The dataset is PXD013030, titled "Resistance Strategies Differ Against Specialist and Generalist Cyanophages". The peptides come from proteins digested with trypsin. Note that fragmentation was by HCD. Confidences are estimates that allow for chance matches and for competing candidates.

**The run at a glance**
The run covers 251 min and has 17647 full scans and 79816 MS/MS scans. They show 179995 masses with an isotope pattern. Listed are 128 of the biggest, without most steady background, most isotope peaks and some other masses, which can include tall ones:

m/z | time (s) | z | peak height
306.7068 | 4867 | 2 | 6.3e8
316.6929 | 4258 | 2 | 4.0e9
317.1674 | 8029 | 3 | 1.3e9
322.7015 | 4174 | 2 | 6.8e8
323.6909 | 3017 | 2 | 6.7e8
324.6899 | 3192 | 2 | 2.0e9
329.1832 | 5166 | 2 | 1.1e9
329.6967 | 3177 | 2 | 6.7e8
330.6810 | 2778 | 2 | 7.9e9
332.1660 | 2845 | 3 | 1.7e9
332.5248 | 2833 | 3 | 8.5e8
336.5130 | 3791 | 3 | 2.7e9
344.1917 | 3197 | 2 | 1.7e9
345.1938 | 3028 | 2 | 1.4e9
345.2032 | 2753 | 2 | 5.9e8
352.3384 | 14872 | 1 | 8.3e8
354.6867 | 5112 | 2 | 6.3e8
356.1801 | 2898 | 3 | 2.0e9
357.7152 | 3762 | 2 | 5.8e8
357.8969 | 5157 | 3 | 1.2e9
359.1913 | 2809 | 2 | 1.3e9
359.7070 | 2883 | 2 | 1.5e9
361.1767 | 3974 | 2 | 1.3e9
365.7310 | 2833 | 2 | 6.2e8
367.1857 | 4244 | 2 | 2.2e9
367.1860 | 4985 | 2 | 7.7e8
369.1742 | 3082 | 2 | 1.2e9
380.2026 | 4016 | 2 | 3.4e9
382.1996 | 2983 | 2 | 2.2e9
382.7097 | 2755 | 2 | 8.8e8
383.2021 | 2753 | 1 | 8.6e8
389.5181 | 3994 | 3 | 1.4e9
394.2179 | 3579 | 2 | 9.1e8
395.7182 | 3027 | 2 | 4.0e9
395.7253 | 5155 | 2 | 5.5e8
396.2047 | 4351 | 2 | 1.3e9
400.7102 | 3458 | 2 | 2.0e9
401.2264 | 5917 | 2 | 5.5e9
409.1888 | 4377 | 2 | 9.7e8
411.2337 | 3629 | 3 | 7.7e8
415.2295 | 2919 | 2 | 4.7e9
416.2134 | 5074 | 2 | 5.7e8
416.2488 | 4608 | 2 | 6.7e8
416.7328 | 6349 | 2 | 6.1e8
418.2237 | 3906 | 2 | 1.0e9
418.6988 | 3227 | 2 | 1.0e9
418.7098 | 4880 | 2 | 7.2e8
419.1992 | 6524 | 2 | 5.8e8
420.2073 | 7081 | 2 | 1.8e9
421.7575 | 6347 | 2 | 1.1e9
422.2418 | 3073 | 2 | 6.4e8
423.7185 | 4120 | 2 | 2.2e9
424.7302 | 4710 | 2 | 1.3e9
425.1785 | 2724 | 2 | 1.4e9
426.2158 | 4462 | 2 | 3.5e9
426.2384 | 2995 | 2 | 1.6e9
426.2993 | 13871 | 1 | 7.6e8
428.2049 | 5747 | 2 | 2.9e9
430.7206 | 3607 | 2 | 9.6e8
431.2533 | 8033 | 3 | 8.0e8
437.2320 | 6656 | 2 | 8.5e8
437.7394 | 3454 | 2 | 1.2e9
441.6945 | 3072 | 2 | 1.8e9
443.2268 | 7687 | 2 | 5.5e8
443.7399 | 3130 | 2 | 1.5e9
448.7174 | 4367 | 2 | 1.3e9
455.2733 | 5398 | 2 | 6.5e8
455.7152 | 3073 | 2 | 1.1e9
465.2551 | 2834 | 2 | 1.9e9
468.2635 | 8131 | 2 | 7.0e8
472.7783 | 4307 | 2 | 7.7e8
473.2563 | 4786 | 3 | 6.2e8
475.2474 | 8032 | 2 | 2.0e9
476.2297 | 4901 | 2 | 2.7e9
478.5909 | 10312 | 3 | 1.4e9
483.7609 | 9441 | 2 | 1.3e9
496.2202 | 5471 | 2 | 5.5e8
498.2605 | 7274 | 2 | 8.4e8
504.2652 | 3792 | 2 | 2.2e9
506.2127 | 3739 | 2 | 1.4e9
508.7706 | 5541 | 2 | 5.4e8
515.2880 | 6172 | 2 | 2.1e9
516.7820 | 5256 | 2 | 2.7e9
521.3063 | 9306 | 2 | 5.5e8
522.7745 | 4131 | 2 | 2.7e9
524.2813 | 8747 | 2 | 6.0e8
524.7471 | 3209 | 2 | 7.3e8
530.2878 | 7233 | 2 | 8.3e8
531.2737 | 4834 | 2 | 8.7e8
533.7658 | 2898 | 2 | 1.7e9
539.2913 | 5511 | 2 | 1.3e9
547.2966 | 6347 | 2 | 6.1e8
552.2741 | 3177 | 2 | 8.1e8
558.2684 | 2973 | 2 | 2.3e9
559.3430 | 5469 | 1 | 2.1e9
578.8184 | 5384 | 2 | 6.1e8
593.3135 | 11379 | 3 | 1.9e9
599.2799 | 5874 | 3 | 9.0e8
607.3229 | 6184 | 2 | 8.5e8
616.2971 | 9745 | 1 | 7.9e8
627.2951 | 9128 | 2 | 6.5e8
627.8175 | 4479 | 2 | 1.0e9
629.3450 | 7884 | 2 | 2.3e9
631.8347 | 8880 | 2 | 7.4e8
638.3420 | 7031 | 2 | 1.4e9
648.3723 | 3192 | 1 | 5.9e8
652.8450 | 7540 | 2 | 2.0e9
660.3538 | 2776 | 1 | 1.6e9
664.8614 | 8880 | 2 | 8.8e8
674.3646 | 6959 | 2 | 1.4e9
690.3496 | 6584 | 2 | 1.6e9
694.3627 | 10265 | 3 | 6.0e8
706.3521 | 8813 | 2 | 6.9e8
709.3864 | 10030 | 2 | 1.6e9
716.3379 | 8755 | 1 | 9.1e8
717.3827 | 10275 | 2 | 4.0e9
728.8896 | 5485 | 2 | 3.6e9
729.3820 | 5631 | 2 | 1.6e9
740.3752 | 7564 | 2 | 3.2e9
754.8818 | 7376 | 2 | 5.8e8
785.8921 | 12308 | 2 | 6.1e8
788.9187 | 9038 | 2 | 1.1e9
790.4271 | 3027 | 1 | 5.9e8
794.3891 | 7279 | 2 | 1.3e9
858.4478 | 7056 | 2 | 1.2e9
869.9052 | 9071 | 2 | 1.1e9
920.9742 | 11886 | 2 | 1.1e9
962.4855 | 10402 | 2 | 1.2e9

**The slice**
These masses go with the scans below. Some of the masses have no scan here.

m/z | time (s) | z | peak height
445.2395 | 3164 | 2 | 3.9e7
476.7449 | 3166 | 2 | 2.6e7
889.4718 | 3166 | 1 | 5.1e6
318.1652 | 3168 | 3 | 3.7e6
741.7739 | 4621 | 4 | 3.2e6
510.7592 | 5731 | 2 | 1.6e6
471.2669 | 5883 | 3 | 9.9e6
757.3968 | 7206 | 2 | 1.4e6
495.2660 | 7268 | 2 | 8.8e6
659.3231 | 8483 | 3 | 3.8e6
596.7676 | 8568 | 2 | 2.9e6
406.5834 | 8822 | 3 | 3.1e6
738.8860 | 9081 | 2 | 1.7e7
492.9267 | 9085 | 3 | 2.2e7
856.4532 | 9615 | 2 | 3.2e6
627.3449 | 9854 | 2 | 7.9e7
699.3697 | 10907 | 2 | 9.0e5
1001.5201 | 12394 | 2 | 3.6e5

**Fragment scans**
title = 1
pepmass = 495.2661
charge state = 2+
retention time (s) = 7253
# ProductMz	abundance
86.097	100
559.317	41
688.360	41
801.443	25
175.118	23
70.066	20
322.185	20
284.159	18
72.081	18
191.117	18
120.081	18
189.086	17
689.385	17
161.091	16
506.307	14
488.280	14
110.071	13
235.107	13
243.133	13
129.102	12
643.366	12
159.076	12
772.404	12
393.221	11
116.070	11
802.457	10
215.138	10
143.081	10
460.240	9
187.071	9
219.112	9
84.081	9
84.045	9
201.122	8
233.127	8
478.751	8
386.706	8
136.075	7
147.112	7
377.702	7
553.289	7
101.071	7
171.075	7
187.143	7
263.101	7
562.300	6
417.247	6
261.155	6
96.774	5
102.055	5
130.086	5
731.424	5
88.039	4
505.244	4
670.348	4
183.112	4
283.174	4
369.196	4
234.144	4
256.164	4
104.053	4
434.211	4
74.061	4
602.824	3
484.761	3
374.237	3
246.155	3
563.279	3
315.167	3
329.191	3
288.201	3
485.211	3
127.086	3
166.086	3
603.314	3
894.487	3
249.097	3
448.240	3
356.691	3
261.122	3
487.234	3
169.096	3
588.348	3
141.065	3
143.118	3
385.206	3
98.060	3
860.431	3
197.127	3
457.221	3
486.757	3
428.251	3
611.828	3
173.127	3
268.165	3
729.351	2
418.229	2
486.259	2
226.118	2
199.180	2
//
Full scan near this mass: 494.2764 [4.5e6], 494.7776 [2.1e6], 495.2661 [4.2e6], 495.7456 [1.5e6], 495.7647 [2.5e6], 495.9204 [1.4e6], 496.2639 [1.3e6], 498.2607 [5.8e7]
Identified fragments: 74.061 is T immonium, 84.045 is E-H2O immonium, 86.097 is L/I immonium, 102.055 is E immonium, 161.091 is a2, 171.075 is b2-H2O, 175.118 is y1, 189.086 is b2, 256.164 is internal AAL, 284.159 is b3-H2O, 385.206 is internal LEAA, 417.247 is y3, 486.259 is precursor-H2O²⁺, 486.757 is precursor-H2O²⁺ isotope, 488.280 is y4, 559.317 is y5, 670.348 is y6-H2O, 688.360 is y6, 801.443 is y7
Rank 1: STLEAALER
Estimated probability: 99%
Further peaks fit a co-eluting peptide: AFEHIFAR, charge 2, m/z 495.76; its peaks: 219.112 is b2, 246.155 is y2, 393.221 is y3, 485.211 is b4, 506.307 is y4, 643.366 is y5, 772.404 is y6

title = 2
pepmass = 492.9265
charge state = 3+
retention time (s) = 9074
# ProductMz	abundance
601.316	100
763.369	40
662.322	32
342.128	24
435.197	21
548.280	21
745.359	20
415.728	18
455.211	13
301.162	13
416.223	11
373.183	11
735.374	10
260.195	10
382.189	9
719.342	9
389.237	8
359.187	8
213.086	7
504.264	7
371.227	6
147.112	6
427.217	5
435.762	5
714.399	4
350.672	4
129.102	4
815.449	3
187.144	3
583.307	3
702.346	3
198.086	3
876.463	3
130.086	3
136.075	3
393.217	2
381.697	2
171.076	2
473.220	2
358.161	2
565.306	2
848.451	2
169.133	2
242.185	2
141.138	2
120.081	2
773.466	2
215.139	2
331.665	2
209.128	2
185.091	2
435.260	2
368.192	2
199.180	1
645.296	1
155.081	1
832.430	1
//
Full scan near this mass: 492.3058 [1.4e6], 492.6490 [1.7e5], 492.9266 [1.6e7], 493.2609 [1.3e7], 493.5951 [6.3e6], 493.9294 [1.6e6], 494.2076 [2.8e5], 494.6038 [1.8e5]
Identified fragments: 129.102 is y1-H2O, 130.086 is y1-NH3, 136.075 is Y immonium, 147.112 is y1, 185.091 is internal PD-CO, 187.144 is internal TL-CO, 213.086 is internal PD, 215.139 is internal TL, 242.185 is y2-H2O, 260.195 is y2, 301.162 is y5²⁺, 331.665 is b5²⁺, 342.128 is internal PDE, 358.161 is internal DEL, 371.227 is y3-H2O, 373.183 is b6-H2O²⁺, 382.189 is b6²⁺, 389.237 is y3, 427.217 is internal TLPD, 435.197 is b3, 455.211 is internal LPDE, 504.264 is y4, 548.280 is b4, 583.307 is y5-H2O, 601.316 is y5, 645.296 is b5-NH3, 662.322 is b5, 714.399 is y6, 735.374 is a6, 745.359 is b6-H2O, 763.369 is b6, 815.449 is y7
Rank 1: RYDLNTLPDELK
Estimated probability: 99%

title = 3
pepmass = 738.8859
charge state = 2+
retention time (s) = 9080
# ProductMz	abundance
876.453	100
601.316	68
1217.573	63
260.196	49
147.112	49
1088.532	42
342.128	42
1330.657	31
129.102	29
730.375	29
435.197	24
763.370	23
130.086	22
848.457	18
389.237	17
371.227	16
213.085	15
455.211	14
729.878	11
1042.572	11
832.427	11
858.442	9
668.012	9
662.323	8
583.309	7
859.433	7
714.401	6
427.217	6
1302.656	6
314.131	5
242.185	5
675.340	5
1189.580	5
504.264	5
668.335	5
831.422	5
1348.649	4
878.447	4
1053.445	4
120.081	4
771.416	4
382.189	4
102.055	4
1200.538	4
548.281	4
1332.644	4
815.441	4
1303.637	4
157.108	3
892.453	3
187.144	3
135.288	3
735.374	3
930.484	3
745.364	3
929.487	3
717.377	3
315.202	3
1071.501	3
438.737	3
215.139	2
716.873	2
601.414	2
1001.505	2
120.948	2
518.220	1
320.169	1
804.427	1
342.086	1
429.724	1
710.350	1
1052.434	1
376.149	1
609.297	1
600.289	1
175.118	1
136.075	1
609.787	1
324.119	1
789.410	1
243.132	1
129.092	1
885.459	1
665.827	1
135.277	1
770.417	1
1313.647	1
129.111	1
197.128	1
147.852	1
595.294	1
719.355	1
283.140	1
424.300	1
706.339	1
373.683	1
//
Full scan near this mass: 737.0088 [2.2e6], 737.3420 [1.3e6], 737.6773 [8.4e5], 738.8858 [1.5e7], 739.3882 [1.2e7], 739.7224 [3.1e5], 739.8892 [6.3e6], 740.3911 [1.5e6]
Same neutral mass as scan 2, in a different charge state and at about the same time. The peaks in common include scan 2's b6²⁺, y1, y2, y3, y4, y5, y6 and y7.
Identified fragments: 102.055 is E immonium, 129.102 is y1-H2O, 129.111 is a1, 130.086 is y1-NH3, 136.075 is Y immonium, 147.112 is y1, 187.144 is internal TL-CO, 197.128 is internal TL-H2O, 213.085 is internal PD, 215.139 is internal TL, 242.185 is y2-H2O, 243.132 is internal EL, 260.196 is y2, 320.169 is b2, 324.119 is internal PDE-H2O, 342.128 is internal PDE, 371.227 is y3-H2O, 382.189 is b6²⁺, 389.237 is y3, 427.217 is internal TLPD, 429.724 is b7-H2O²⁺, 435.197 is b3, 455.211 is internal LPDE, 504.264 is y4, 548.281 is b4, 583.309 is y5-H2O, 600.289 is b10-H2O²⁺, 601.316 is y5, 609.297 is b10²⁺, 662.323 is b5, 665.827 is b11²⁺, 714.401 is y6, 729.878 is precursor-H2O²⁺, 730.375 is precursor-NH3²⁺, 735.374 is a6, 745.364 is b6-H2O, 763.370 is b6, 815.441 is y7, 848.457 is a7, 858.442 is b7-H2O, 859.433 is b7-NH3, 876.453 is b7, 929.487 is y8, 930.484 is y8 isotope, 1042.572 is y9, 1071.501 is b9-NH3, 1088.532 is b9, 1189.580 is a10, 1200.538 is b10-NH3, 1217.573 is b10, 1302.656 is y11-H2O, 1303.637 is y11-NH3, 1330.657 is b11
Rank 1: RYDLNTLPDELK
Estimated probability: 99%

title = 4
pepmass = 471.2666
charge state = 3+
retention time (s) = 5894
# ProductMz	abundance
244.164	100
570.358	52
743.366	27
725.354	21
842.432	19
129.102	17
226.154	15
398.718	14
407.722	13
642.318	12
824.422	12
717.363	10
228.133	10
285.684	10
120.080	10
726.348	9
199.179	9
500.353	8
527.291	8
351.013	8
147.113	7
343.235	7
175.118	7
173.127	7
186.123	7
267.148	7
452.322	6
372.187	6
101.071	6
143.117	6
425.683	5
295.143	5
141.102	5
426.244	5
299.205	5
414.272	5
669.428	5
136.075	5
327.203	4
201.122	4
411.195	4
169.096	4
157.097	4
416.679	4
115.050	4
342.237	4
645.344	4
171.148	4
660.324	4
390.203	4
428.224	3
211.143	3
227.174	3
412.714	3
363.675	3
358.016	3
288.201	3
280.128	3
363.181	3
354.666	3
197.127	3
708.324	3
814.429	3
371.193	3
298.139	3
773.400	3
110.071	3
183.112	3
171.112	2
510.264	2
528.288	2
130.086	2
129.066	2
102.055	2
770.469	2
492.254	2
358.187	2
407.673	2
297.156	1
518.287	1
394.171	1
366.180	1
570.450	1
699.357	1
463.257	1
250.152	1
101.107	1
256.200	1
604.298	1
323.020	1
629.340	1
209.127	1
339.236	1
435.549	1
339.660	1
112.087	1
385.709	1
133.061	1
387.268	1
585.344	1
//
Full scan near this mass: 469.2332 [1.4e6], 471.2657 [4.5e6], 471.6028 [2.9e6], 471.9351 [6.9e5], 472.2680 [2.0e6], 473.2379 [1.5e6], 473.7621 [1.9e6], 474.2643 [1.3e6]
Identified fragments: 101.071 is Q immonium, 101.107 is K immonium, 115.050 is b2, 129.066 is internal GA, 129.102 is y1-H2O, 130.086 is y1-NH3, 143.117 is internal AV-CO, 147.113 is y1, 157.097 is internal VG, 171.112 is internal AV, 173.127 is internal TV-CO, 183.112 is internal TV-H2O, 197.127 is internal VP, 201.122 is internal TV, 226.154 is y2-H2O, 228.133 is internal VGA, 244.164 is y2, 285.684 is y6²⁺, 327.203 is internal VVGA, 343.235 is y3, 363.181 is b7-H2O²⁺, 363.675 is b7-NH3²⁺, 372.187 is b7²⁺, 411.195 is b4-NH3, 412.714 is b8-H2O²⁺, 414.272 is y4, 428.224 is b4, 510.264 is b5-NH3, 527.291 is b5, 570.358 is y6, 585.344 is y11²⁺, 642.318 is b6, 669.428 is y7, 725.354 is b7-H2O, 743.366 is b7, 770.469 is y8, 824.422 is b8-H2O, 842.432 is b8
Rank 1: GGQK[+57.0215]VDTVVGAVPK
Estimated probability: 70%
Other possibilities: [+57.0215]-GGQKVDTVVGAVPK [20%]

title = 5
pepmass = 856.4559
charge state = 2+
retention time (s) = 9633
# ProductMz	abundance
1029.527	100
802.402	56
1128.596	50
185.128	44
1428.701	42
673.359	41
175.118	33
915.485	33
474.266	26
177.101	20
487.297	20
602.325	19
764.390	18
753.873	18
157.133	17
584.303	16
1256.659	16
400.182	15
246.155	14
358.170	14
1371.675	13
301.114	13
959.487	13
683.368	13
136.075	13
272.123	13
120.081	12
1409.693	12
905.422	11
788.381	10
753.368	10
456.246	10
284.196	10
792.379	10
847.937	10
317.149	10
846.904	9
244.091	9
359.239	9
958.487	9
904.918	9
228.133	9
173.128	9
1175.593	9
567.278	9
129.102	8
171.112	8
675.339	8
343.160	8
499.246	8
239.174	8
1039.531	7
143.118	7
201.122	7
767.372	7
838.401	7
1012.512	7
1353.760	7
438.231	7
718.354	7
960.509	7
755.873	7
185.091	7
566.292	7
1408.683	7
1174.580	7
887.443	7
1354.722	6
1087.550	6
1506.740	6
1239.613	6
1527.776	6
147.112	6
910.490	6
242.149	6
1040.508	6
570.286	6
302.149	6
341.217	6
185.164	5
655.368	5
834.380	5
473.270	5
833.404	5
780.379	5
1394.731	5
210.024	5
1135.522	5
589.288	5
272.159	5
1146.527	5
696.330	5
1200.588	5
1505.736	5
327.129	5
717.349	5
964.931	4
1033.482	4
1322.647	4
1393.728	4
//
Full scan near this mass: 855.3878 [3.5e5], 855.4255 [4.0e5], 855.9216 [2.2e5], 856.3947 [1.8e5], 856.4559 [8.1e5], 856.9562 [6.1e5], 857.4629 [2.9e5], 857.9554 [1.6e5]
Identified fragments: 143.118 is internal AV-CO, 157.133 is a2, 171.112 is internal AV, 175.118 is y1, 185.128 is b2, 228.133 is internal QV, 242.149 is internal QL, 244.091 is internal DQ, 246.155 is y2, 272.123 is internal VGD, 284.196 is b3, 301.114 is internal GDQ, 341.217 is b4, 343.160 is internal DQV, 359.239 is y3, 400.182 is internal VGDQ, 438.231 is b5-H2O, 456.246 is b5, 487.297 is y4, 566.292 is b6-H2O, 567.278 is b6-NH3, 584.303 is b6, 602.325 is y5, 673.359 is y6, 683.368 is b7, 755.873 is y14-NH3²⁺, 764.390 is y14²⁺, 780.379 is b8-NH3, 802.402 is y7, 847.937 is precursor-NH3²⁺, 910.490 is b9, 915.485 is y8, 1029.527 is y9, 1039.531 is b10, 1128.596 is y10, 1256.659 is y11, 1371.675 is y12, 1428.701 is y13, 1527.776 is y14
Rank 1: LAVGDQVNLEADQLAR
Estimated probability: 99%

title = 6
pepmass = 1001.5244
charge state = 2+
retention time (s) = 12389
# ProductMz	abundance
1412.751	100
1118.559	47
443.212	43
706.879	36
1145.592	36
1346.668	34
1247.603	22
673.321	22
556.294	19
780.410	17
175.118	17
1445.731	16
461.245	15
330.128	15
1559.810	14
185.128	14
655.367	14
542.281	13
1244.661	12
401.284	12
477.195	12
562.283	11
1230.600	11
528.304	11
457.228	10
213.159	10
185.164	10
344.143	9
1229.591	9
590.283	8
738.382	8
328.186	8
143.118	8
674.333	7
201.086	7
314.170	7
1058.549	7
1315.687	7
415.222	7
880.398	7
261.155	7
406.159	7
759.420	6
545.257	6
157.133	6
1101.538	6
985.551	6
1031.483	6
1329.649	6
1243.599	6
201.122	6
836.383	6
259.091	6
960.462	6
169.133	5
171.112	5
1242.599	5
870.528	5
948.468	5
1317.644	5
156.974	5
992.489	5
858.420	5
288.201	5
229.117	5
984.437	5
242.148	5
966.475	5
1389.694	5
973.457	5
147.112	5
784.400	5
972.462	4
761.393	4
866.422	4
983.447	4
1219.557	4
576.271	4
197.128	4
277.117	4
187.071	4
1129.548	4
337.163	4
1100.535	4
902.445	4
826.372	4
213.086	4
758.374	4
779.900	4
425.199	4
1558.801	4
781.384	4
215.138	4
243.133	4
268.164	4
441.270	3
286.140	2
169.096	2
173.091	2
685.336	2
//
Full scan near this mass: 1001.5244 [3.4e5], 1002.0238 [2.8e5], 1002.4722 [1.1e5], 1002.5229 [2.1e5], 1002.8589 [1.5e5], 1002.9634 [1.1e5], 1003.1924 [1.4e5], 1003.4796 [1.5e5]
Identified fragments: 157.133 is a2, 175.118 is y1, 185.128 is b2, 268.164 is internal PAV, 288.201 is y2, 314.170 is b3, 330.128 is internal AEE, 401.284 is y3, 406.159 is internal EEF, 425.199 is b4-H2O, 443.212 is b4, 477.195 is internal AEEF, 562.283 is a5, 590.283 is b5, 706.879 is y12²⁺, 758.374 is b7, 780.410 is y13²⁺, 870.528 is y7, 985.551 is y8, 1145.592 is y9, 1244.661 is y10, 1315.687 is y11, 1412.751 is y12, 1559.810 is y13
Rank 1: IAEEFPAVC[+57.0215]DQELVLIR
Estimated probability: 90%

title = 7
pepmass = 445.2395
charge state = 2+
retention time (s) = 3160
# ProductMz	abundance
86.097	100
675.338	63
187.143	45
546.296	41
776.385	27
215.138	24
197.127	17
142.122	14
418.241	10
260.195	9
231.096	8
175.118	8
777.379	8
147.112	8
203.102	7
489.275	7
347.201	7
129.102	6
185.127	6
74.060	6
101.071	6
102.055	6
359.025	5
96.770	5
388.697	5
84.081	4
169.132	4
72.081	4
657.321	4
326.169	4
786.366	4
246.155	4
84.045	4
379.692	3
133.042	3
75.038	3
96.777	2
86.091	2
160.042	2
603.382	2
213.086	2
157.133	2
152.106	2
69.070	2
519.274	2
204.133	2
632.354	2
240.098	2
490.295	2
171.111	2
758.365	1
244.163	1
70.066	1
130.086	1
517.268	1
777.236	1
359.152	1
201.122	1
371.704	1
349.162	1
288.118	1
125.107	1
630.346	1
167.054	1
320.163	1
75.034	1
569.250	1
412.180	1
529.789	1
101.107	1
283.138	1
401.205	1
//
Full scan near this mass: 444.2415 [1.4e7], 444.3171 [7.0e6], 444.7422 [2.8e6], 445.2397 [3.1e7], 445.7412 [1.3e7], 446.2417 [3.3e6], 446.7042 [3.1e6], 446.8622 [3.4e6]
Identified fragments: 74.060 is T immonium, 84.045 is E-H2O immonium, 86.097 is L/I immonium, 102.055 is E immonium, 175.118 is y1, 187.143 is a2, 197.127 is b2-H2O, 203.102 is internal TE-CO, 213.086 is internal TE-H2O, 215.138 is b2, 231.096 is internal TE, 246.155 is y2, 288.118 is internal TEG, 326.169 is b3-H2O, 347.201 is y3, 359.152 is internal TEGA, 379.692 is y8-H2O²⁺, 388.697 is y8²⁺, 401.205 is b4, 418.241 is y4, 489.275 is y5, 546.296 is y6, 657.321 is y7-H2O, 675.338 is y7, 776.385 is y8
Rank 1: ITEGAATAR
Estimated probability: 99%

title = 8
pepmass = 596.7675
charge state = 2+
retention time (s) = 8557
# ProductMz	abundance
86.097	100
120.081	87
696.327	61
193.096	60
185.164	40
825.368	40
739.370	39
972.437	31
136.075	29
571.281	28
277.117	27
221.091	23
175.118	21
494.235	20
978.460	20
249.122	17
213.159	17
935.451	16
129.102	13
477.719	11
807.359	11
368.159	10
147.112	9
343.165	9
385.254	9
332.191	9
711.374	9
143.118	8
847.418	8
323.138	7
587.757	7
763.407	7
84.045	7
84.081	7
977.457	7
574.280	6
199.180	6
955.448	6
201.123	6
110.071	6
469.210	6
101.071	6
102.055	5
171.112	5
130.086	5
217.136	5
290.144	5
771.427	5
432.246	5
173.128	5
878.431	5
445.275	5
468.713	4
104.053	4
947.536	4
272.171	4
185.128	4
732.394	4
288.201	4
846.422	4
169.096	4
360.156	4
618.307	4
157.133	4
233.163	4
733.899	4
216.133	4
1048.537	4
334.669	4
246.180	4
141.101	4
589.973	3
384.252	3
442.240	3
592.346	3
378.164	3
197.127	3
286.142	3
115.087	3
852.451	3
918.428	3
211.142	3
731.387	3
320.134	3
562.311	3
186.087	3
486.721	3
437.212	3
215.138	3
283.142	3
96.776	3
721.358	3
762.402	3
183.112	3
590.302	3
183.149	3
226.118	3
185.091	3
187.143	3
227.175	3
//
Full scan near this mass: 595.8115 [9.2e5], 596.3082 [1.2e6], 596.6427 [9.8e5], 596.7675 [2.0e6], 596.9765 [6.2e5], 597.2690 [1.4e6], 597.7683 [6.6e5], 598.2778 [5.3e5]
Identified fragments: 84.045 is E-H2O immonium, 102.055 is E immonium, 120.081 is F immonium, 136.075 is Y immonium, 175.118 is y1, 193.096 is a2, 221.091 is b2, 290.144 is y2, 360.156 is internal FET-H2O, 368.159 is b3, 378.164 is internal FET, 437.212 is y3, 477.719 is y8-H2O²⁺, 486.721 is y8²⁺, 494.235 is y4, 587.757 is precursor-H2O²⁺, 696.327 is y6, 807.359 is y7-H2O, 825.368 is y7, 972.437 is y8
Rank 1: GYFETTGFDR
Estimated probability: 99%
Further peaks fit a co-eluting peptide: VIMDLADGEVK, charge 2, m/z 595.31; its peaks: 147.112 is y1, 213.159 is b2, 246.180 is y2, 432.246 is y4, 618.307 is y6, 731.387 is y7, 977.457 is y9

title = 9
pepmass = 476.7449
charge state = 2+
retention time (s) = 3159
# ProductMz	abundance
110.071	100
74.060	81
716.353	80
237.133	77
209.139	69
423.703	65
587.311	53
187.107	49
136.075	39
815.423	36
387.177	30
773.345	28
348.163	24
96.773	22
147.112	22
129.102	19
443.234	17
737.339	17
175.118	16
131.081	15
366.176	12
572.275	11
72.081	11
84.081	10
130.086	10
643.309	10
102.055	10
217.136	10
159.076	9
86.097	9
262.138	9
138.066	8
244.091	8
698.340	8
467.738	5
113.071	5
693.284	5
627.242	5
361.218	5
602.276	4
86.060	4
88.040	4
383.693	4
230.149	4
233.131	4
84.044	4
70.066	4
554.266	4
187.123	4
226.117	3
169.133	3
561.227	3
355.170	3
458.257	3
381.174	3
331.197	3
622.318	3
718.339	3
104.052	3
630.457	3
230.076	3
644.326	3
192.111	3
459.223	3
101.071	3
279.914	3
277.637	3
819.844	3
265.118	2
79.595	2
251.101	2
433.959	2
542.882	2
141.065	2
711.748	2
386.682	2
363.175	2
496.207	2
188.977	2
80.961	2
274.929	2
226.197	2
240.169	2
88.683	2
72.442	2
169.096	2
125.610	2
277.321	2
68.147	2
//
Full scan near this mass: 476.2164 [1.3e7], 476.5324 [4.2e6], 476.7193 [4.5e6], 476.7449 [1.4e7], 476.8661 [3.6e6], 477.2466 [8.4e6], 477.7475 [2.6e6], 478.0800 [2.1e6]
Identified fragments: 70.066 is P immonium, 72.081 is V immonium, 84.044 is E-H2O immonium, 102.055 is E immonium, 110.071 is H immonium, 169.096 is internal VS-H2O, 175.118 is y1, 187.107 is internal VS, 209.139 is a2, 237.133 is b2, 348.163 is b3-H2O, 361.218 is y3, 366.176 is b3, 467.738 is precursor-H2O²⁺, 587.311 is y5, 698.340 is y6-H2O, 716.353 is y6, 815.423 is y7
Rank 1: HVEPEVSR
Estimated probability: 99%

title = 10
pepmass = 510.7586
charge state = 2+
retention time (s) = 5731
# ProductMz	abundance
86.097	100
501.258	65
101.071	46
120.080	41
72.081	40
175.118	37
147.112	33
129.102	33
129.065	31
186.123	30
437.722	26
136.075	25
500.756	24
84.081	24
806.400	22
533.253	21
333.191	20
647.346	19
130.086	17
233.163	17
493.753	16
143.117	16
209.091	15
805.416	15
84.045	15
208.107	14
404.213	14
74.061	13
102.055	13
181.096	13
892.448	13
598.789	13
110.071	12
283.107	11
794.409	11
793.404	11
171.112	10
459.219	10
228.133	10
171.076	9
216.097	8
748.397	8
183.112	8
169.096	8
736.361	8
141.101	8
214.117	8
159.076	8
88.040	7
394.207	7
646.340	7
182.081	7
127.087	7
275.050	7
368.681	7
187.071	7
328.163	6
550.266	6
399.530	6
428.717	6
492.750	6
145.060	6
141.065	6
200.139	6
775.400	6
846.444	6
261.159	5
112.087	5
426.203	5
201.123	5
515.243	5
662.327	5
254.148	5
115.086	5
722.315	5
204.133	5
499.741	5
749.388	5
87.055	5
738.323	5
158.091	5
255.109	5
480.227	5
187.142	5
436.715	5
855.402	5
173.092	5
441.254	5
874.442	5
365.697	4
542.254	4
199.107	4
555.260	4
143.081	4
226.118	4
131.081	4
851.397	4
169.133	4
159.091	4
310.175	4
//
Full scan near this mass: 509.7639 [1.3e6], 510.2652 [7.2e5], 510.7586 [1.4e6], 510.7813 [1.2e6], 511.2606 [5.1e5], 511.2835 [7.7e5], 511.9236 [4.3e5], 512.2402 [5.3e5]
Identified fragments: 74.061 is T immonium, 84.081 is K-NH3 immonium, 86.097 is L/I immonium, 87.055 is N immonium, 101.071 is a2, 129.065 is b2, 129.102 is y1-H2O, 130.086 is y1-NH3, 147.112 is y1, 159.091 is W immonium, 216.097 is b3, 255.109 is b4-H2O, 333.191 is y2, 365.697 is y6-H2O²⁺, 394.207 is y7-H2O²⁺, 437.722 is y8-H2O²⁺, 647.346 is y5, 748.397 is y6, 805.416 is y7, 874.442 is y8-H2O, 892.448 is y8
Rank 1: GASGTSNIWK
Estimated probability: 99%

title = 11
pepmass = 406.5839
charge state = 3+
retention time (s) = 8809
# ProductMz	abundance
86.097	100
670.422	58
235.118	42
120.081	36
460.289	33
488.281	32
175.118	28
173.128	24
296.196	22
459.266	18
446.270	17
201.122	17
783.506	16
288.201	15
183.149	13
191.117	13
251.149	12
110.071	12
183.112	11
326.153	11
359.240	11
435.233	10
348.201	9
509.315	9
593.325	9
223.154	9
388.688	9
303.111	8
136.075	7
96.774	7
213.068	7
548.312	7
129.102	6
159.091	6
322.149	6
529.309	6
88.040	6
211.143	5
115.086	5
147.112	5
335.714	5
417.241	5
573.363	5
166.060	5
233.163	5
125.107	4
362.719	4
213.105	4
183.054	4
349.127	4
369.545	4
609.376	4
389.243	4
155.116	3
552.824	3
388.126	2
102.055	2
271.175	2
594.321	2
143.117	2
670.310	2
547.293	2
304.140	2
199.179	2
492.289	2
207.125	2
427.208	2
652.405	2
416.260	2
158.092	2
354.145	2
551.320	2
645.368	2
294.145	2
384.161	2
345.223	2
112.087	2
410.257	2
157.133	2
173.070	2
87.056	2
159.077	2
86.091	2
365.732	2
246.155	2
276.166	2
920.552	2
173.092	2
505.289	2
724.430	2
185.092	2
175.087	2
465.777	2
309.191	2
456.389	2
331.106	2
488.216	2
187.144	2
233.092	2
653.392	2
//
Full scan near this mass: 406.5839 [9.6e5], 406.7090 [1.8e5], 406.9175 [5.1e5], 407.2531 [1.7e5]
Identified fragments: 86.097 is L/I immonium, 110.071 is H immonium, 112.087 is R-NH3 immonium, 158.092 is y1-NH3, 173.092 is internal TA, 173.128 is a2, 175.118 is y1, 183.112 is b2-H2O, 183.149 is internal LP-CO, 185.092 is internal SP, 201.122 is b2, 207.125 is internal PH-CO, 211.143 is internal LP, 223.154 is internal HL-CO, 235.118 is internal PH, 251.149 is internal HL, 271.175 is y2-NH3, 288.201 is y2, 304.140 is internal SPH-H2O, 322.149 is internal SPH, 335.714 is y6²⁺, 348.201 is internal PHL, 359.240 is y3, 435.233 is b4, 460.289 is y4, 465.777 is b9²⁺, 509.315 is y9²⁺, 548.312 is b5, 552.824 is y10²⁺, 573.363 is y5, 645.368 is b6, 652.405 is y6-H2O, 653.392 is y6-NH3, 670.422 is y6, 783.506 is y7, 920.552 is y8
Rank 1: LSPHLPITALR
Estimated probability: 99%

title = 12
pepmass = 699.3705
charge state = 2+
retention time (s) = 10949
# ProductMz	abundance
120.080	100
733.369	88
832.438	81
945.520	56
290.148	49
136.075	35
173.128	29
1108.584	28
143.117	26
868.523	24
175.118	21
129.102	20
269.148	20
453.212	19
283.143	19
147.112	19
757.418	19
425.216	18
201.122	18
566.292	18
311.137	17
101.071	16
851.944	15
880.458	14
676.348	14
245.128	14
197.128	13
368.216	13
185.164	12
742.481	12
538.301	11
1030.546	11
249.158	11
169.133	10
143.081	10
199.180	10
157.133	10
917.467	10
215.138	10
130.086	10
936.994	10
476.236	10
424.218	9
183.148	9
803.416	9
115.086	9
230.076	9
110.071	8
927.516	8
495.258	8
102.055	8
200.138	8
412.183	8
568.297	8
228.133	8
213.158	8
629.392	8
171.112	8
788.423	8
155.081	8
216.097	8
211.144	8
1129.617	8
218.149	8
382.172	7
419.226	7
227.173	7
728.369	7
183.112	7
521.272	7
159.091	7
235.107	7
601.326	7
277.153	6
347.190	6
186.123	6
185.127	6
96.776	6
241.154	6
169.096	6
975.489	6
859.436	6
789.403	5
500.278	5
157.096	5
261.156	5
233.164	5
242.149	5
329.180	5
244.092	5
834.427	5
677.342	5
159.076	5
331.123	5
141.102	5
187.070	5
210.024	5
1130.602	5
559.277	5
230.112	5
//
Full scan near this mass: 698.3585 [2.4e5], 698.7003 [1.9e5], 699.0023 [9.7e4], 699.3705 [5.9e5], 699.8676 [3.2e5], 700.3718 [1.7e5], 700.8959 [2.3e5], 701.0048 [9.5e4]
Identified fragments: 102.055 is E immonium, 115.086 is a2, 120.080 is F immonium, 129.102 is y1-H2O, 130.086 is y1-NH3, 136.075 is Y immonium, 143.081 is b2, 147.112 is y1, 157.096 is internal VG, 185.164 is internal LV-CO, 200.138 is y2-H2O, 201.122 is y2-NH3, 213.158 is internal LV, 218.149 is y2, 249.158 is internal YL-CO, 277.153 is internal YL, 283.143 is internal FY-CO, 290.148 is b3, 311.137 is internal FY, 329.180 is y3-H2O, 347.190 is y3, 382.172 is internal AFY, 424.218 is internal FYL, 425.216 is a4, 453.212 is b4, 476.236 is y4, 495.258 is internal AFYL, 538.301 is a5, 566.292 is b5, 676.348 is y6, 733.369 is y7, 832.438 is y8, 927.516 is y9-H2O, 945.520 is y9, 1108.584 is y10
Rank 1: AAFYLVGSIEEAK
Estimated probability: 99%

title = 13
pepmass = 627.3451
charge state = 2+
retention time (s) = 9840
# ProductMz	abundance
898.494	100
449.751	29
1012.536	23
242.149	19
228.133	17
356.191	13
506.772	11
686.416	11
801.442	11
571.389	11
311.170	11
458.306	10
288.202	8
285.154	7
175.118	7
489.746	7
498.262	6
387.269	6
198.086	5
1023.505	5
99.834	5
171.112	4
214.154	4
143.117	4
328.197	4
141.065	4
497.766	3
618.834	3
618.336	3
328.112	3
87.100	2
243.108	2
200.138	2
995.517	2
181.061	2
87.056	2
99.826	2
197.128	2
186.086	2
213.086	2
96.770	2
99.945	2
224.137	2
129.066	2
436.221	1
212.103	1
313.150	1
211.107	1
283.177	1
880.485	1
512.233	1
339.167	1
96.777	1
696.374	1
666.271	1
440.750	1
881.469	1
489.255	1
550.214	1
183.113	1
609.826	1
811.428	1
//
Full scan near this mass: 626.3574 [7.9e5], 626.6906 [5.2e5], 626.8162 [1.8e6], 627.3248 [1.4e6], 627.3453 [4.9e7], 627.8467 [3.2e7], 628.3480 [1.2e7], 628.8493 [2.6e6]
Identified fragments: 87.056 is N immonium, 129.066 is b2, 143.117 is internal GI-CO, 171.112 is internal GI, 175.118 is y1, 200.138 is internal IN-CO, 212.103 is internal NP, 213.086 is internal PD, 214.154 is a3, 224.137 is b3-H2O, 228.133 is internal IN, 242.149 is b3, 285.154 is internal GIN, 288.202 is y2, 328.112 is internal PDD, 328.197 is a4, 339.167 is b4-NH3, 356.191 is b4, 387.269 is y3, 436.221 is b5-NH3, 440.750 is y8-H2O²⁺, 449.751 is y8²⁺, 458.306 is y4, 497.766 is y9-H2O²⁺, 498.262 is y9-NH3²⁺, 506.772 is y9²⁺, 512.233 is internal PDDLA, 571.389 is y5, 618.336 is precursor-H2O²⁺, 618.834 is precursor-NH3²⁺, 666.271 is b7-NH3, 686.416 is y6, 801.442 is y7, 880.485 is y8-H2O, 881.469 is y8-NH3, 898.494 is y8, 995.517 is y9-NH3, 1012.536 is y9
Rank 1: AGINPDDLAVIR
Estimated probability: 99%

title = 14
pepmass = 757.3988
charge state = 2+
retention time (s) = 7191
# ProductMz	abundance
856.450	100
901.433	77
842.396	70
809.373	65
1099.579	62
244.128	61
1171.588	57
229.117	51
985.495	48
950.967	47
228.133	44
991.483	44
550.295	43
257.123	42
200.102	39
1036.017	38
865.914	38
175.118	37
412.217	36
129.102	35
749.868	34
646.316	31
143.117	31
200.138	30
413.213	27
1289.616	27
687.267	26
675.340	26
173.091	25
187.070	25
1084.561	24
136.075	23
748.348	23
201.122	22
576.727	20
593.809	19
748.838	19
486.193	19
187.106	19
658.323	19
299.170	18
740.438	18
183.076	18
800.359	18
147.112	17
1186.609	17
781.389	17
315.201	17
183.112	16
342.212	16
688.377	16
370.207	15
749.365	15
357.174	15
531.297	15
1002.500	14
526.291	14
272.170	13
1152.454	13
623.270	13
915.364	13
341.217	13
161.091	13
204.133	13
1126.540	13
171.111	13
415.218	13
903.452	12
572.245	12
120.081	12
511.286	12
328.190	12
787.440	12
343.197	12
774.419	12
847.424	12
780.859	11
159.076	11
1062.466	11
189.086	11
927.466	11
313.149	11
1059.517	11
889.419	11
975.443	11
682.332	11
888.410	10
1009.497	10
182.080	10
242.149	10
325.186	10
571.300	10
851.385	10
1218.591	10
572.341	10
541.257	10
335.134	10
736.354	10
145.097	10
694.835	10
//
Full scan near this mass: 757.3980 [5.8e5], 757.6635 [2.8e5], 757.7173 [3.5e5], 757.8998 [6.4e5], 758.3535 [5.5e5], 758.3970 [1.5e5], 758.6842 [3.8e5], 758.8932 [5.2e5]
Identified fragments: 175.118 is y1, 201.122 is a2, 229.117 is b2, 328.190 is b3, 415.218 is b4, 550.295 is y11²⁺, 593.809 is y12²⁺, 688.377 is y6, 787.440 is y7, 927.466 is b10, 985.495 is y10-NH3, 1099.579 is y11, 1186.609 is y12
Rank 1: VEVSPSGAVTLNGQR
Estimated probability: 99%

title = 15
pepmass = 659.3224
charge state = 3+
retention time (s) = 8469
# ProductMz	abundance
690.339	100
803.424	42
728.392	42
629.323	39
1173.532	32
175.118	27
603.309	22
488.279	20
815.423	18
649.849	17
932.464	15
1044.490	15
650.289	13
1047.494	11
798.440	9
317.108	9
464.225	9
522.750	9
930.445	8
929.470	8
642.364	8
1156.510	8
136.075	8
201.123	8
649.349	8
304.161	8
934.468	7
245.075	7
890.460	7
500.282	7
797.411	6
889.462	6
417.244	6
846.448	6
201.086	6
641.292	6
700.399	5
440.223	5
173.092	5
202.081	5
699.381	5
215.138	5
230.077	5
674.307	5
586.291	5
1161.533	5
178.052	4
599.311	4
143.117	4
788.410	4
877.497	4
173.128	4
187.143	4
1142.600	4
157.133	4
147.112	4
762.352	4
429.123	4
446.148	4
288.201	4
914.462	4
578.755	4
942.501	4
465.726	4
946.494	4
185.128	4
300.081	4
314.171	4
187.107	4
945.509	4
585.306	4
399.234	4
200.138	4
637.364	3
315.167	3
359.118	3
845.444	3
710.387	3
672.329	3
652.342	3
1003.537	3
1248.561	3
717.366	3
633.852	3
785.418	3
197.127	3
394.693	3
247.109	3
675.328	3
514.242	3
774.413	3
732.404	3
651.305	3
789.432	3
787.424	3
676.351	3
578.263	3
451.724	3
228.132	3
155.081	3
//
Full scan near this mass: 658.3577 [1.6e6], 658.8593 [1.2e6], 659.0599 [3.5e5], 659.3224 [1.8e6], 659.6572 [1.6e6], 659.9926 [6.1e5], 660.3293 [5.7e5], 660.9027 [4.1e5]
Identified fragments: 157.133 is internal AI-CO, 173.128 is internal IS-CO, 175.118 is y1, 185.128 is internal AI, 187.107 is internal VS, 187.143 is internal LT-CO, 197.127 is internal LT-H2O, 201.123 is internal IS, 202.081 is internal SN, 215.138 is internal LT, 230.077 is internal ND, 245.075 is internal DE, 304.161 is y2, 314.171 is internal AIE, 315.167 is b5²⁺, 317.108 is internal SND, 359.118 is internal NDE, 399.234 is b3, 417.244 is y3, 446.148 is internal SNDE, 488.279 is y4, 500.282 is b4, 514.242 is b9-NH3²⁺, 522.750 is b9²⁺, 578.263 is b10-H2O²⁺, 578.755 is b10-NH3²⁺, 603.309 is y5, 629.323 is b5, 672.329 is y6-H2O, 690.339 is y6, 700.399 is a6, 710.387 is b6-H2O, 728.392 is b6, 785.418 is y7-H2O, 787.424 is a7, 797.411 is b7-H2O, 803.424 is y7, 815.423 is b7, 914.462 is y8-H2O, 929.470 is b8, 932.464 is y8, 1044.490 is b9, 1047.494 is y9, 1156.510 is b10-NH3, 1161.533 is y10, 1173.532 is b10, 1248.561 is y11
Rank 1: RELTEVSNDEISDAIER
Estimated probability: 99%

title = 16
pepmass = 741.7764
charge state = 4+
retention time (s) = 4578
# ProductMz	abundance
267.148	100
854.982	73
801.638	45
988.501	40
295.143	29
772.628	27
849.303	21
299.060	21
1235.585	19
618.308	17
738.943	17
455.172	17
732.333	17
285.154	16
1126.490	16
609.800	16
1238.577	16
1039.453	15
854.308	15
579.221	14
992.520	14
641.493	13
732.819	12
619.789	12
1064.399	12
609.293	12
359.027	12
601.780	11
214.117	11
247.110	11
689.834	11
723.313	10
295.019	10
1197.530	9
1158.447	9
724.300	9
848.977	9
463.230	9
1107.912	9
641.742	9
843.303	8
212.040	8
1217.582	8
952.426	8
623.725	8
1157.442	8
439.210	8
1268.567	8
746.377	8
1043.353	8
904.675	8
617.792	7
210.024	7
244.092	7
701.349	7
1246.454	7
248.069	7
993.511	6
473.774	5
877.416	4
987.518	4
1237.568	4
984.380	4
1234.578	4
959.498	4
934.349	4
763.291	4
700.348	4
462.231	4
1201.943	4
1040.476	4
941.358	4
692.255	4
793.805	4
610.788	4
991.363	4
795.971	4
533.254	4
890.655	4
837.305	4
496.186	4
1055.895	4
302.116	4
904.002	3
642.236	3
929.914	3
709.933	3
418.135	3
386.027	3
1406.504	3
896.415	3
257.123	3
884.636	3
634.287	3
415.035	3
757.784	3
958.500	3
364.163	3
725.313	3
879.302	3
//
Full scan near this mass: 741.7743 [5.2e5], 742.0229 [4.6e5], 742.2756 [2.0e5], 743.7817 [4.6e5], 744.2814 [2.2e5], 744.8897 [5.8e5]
Identified fragments: none
Rank 1: none found

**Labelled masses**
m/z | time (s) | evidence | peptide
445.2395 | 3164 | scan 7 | ITEGAATAR
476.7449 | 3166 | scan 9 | HVEPEVSR
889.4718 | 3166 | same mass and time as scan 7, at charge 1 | ITEGAATAR
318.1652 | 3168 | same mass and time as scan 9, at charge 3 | HVEPEVSR
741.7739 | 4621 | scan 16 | unknown
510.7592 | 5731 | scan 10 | GASGTSNIWK
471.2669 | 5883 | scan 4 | GGQK[+57.0215]VDTVVGAVPK (site uncertain)
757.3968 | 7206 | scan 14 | VEVSPSGAVTLNGQR
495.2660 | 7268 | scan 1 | STLEAALER
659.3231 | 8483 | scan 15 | RELTEVSNDEISDAIER
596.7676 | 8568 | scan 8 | GYFETTGFDR
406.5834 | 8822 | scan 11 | LSPHLPITALR
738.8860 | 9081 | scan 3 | RYDLNTLPDELK
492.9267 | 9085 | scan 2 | RYDLNTLPDELK
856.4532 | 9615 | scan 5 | LAVGDQVNLEADQLAR
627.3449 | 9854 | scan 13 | AGINPDDLAVIR
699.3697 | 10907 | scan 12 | AAFYLVGSIEEAK
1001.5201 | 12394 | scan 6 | IAEEFPAVC[+57.0215]DQELVLIR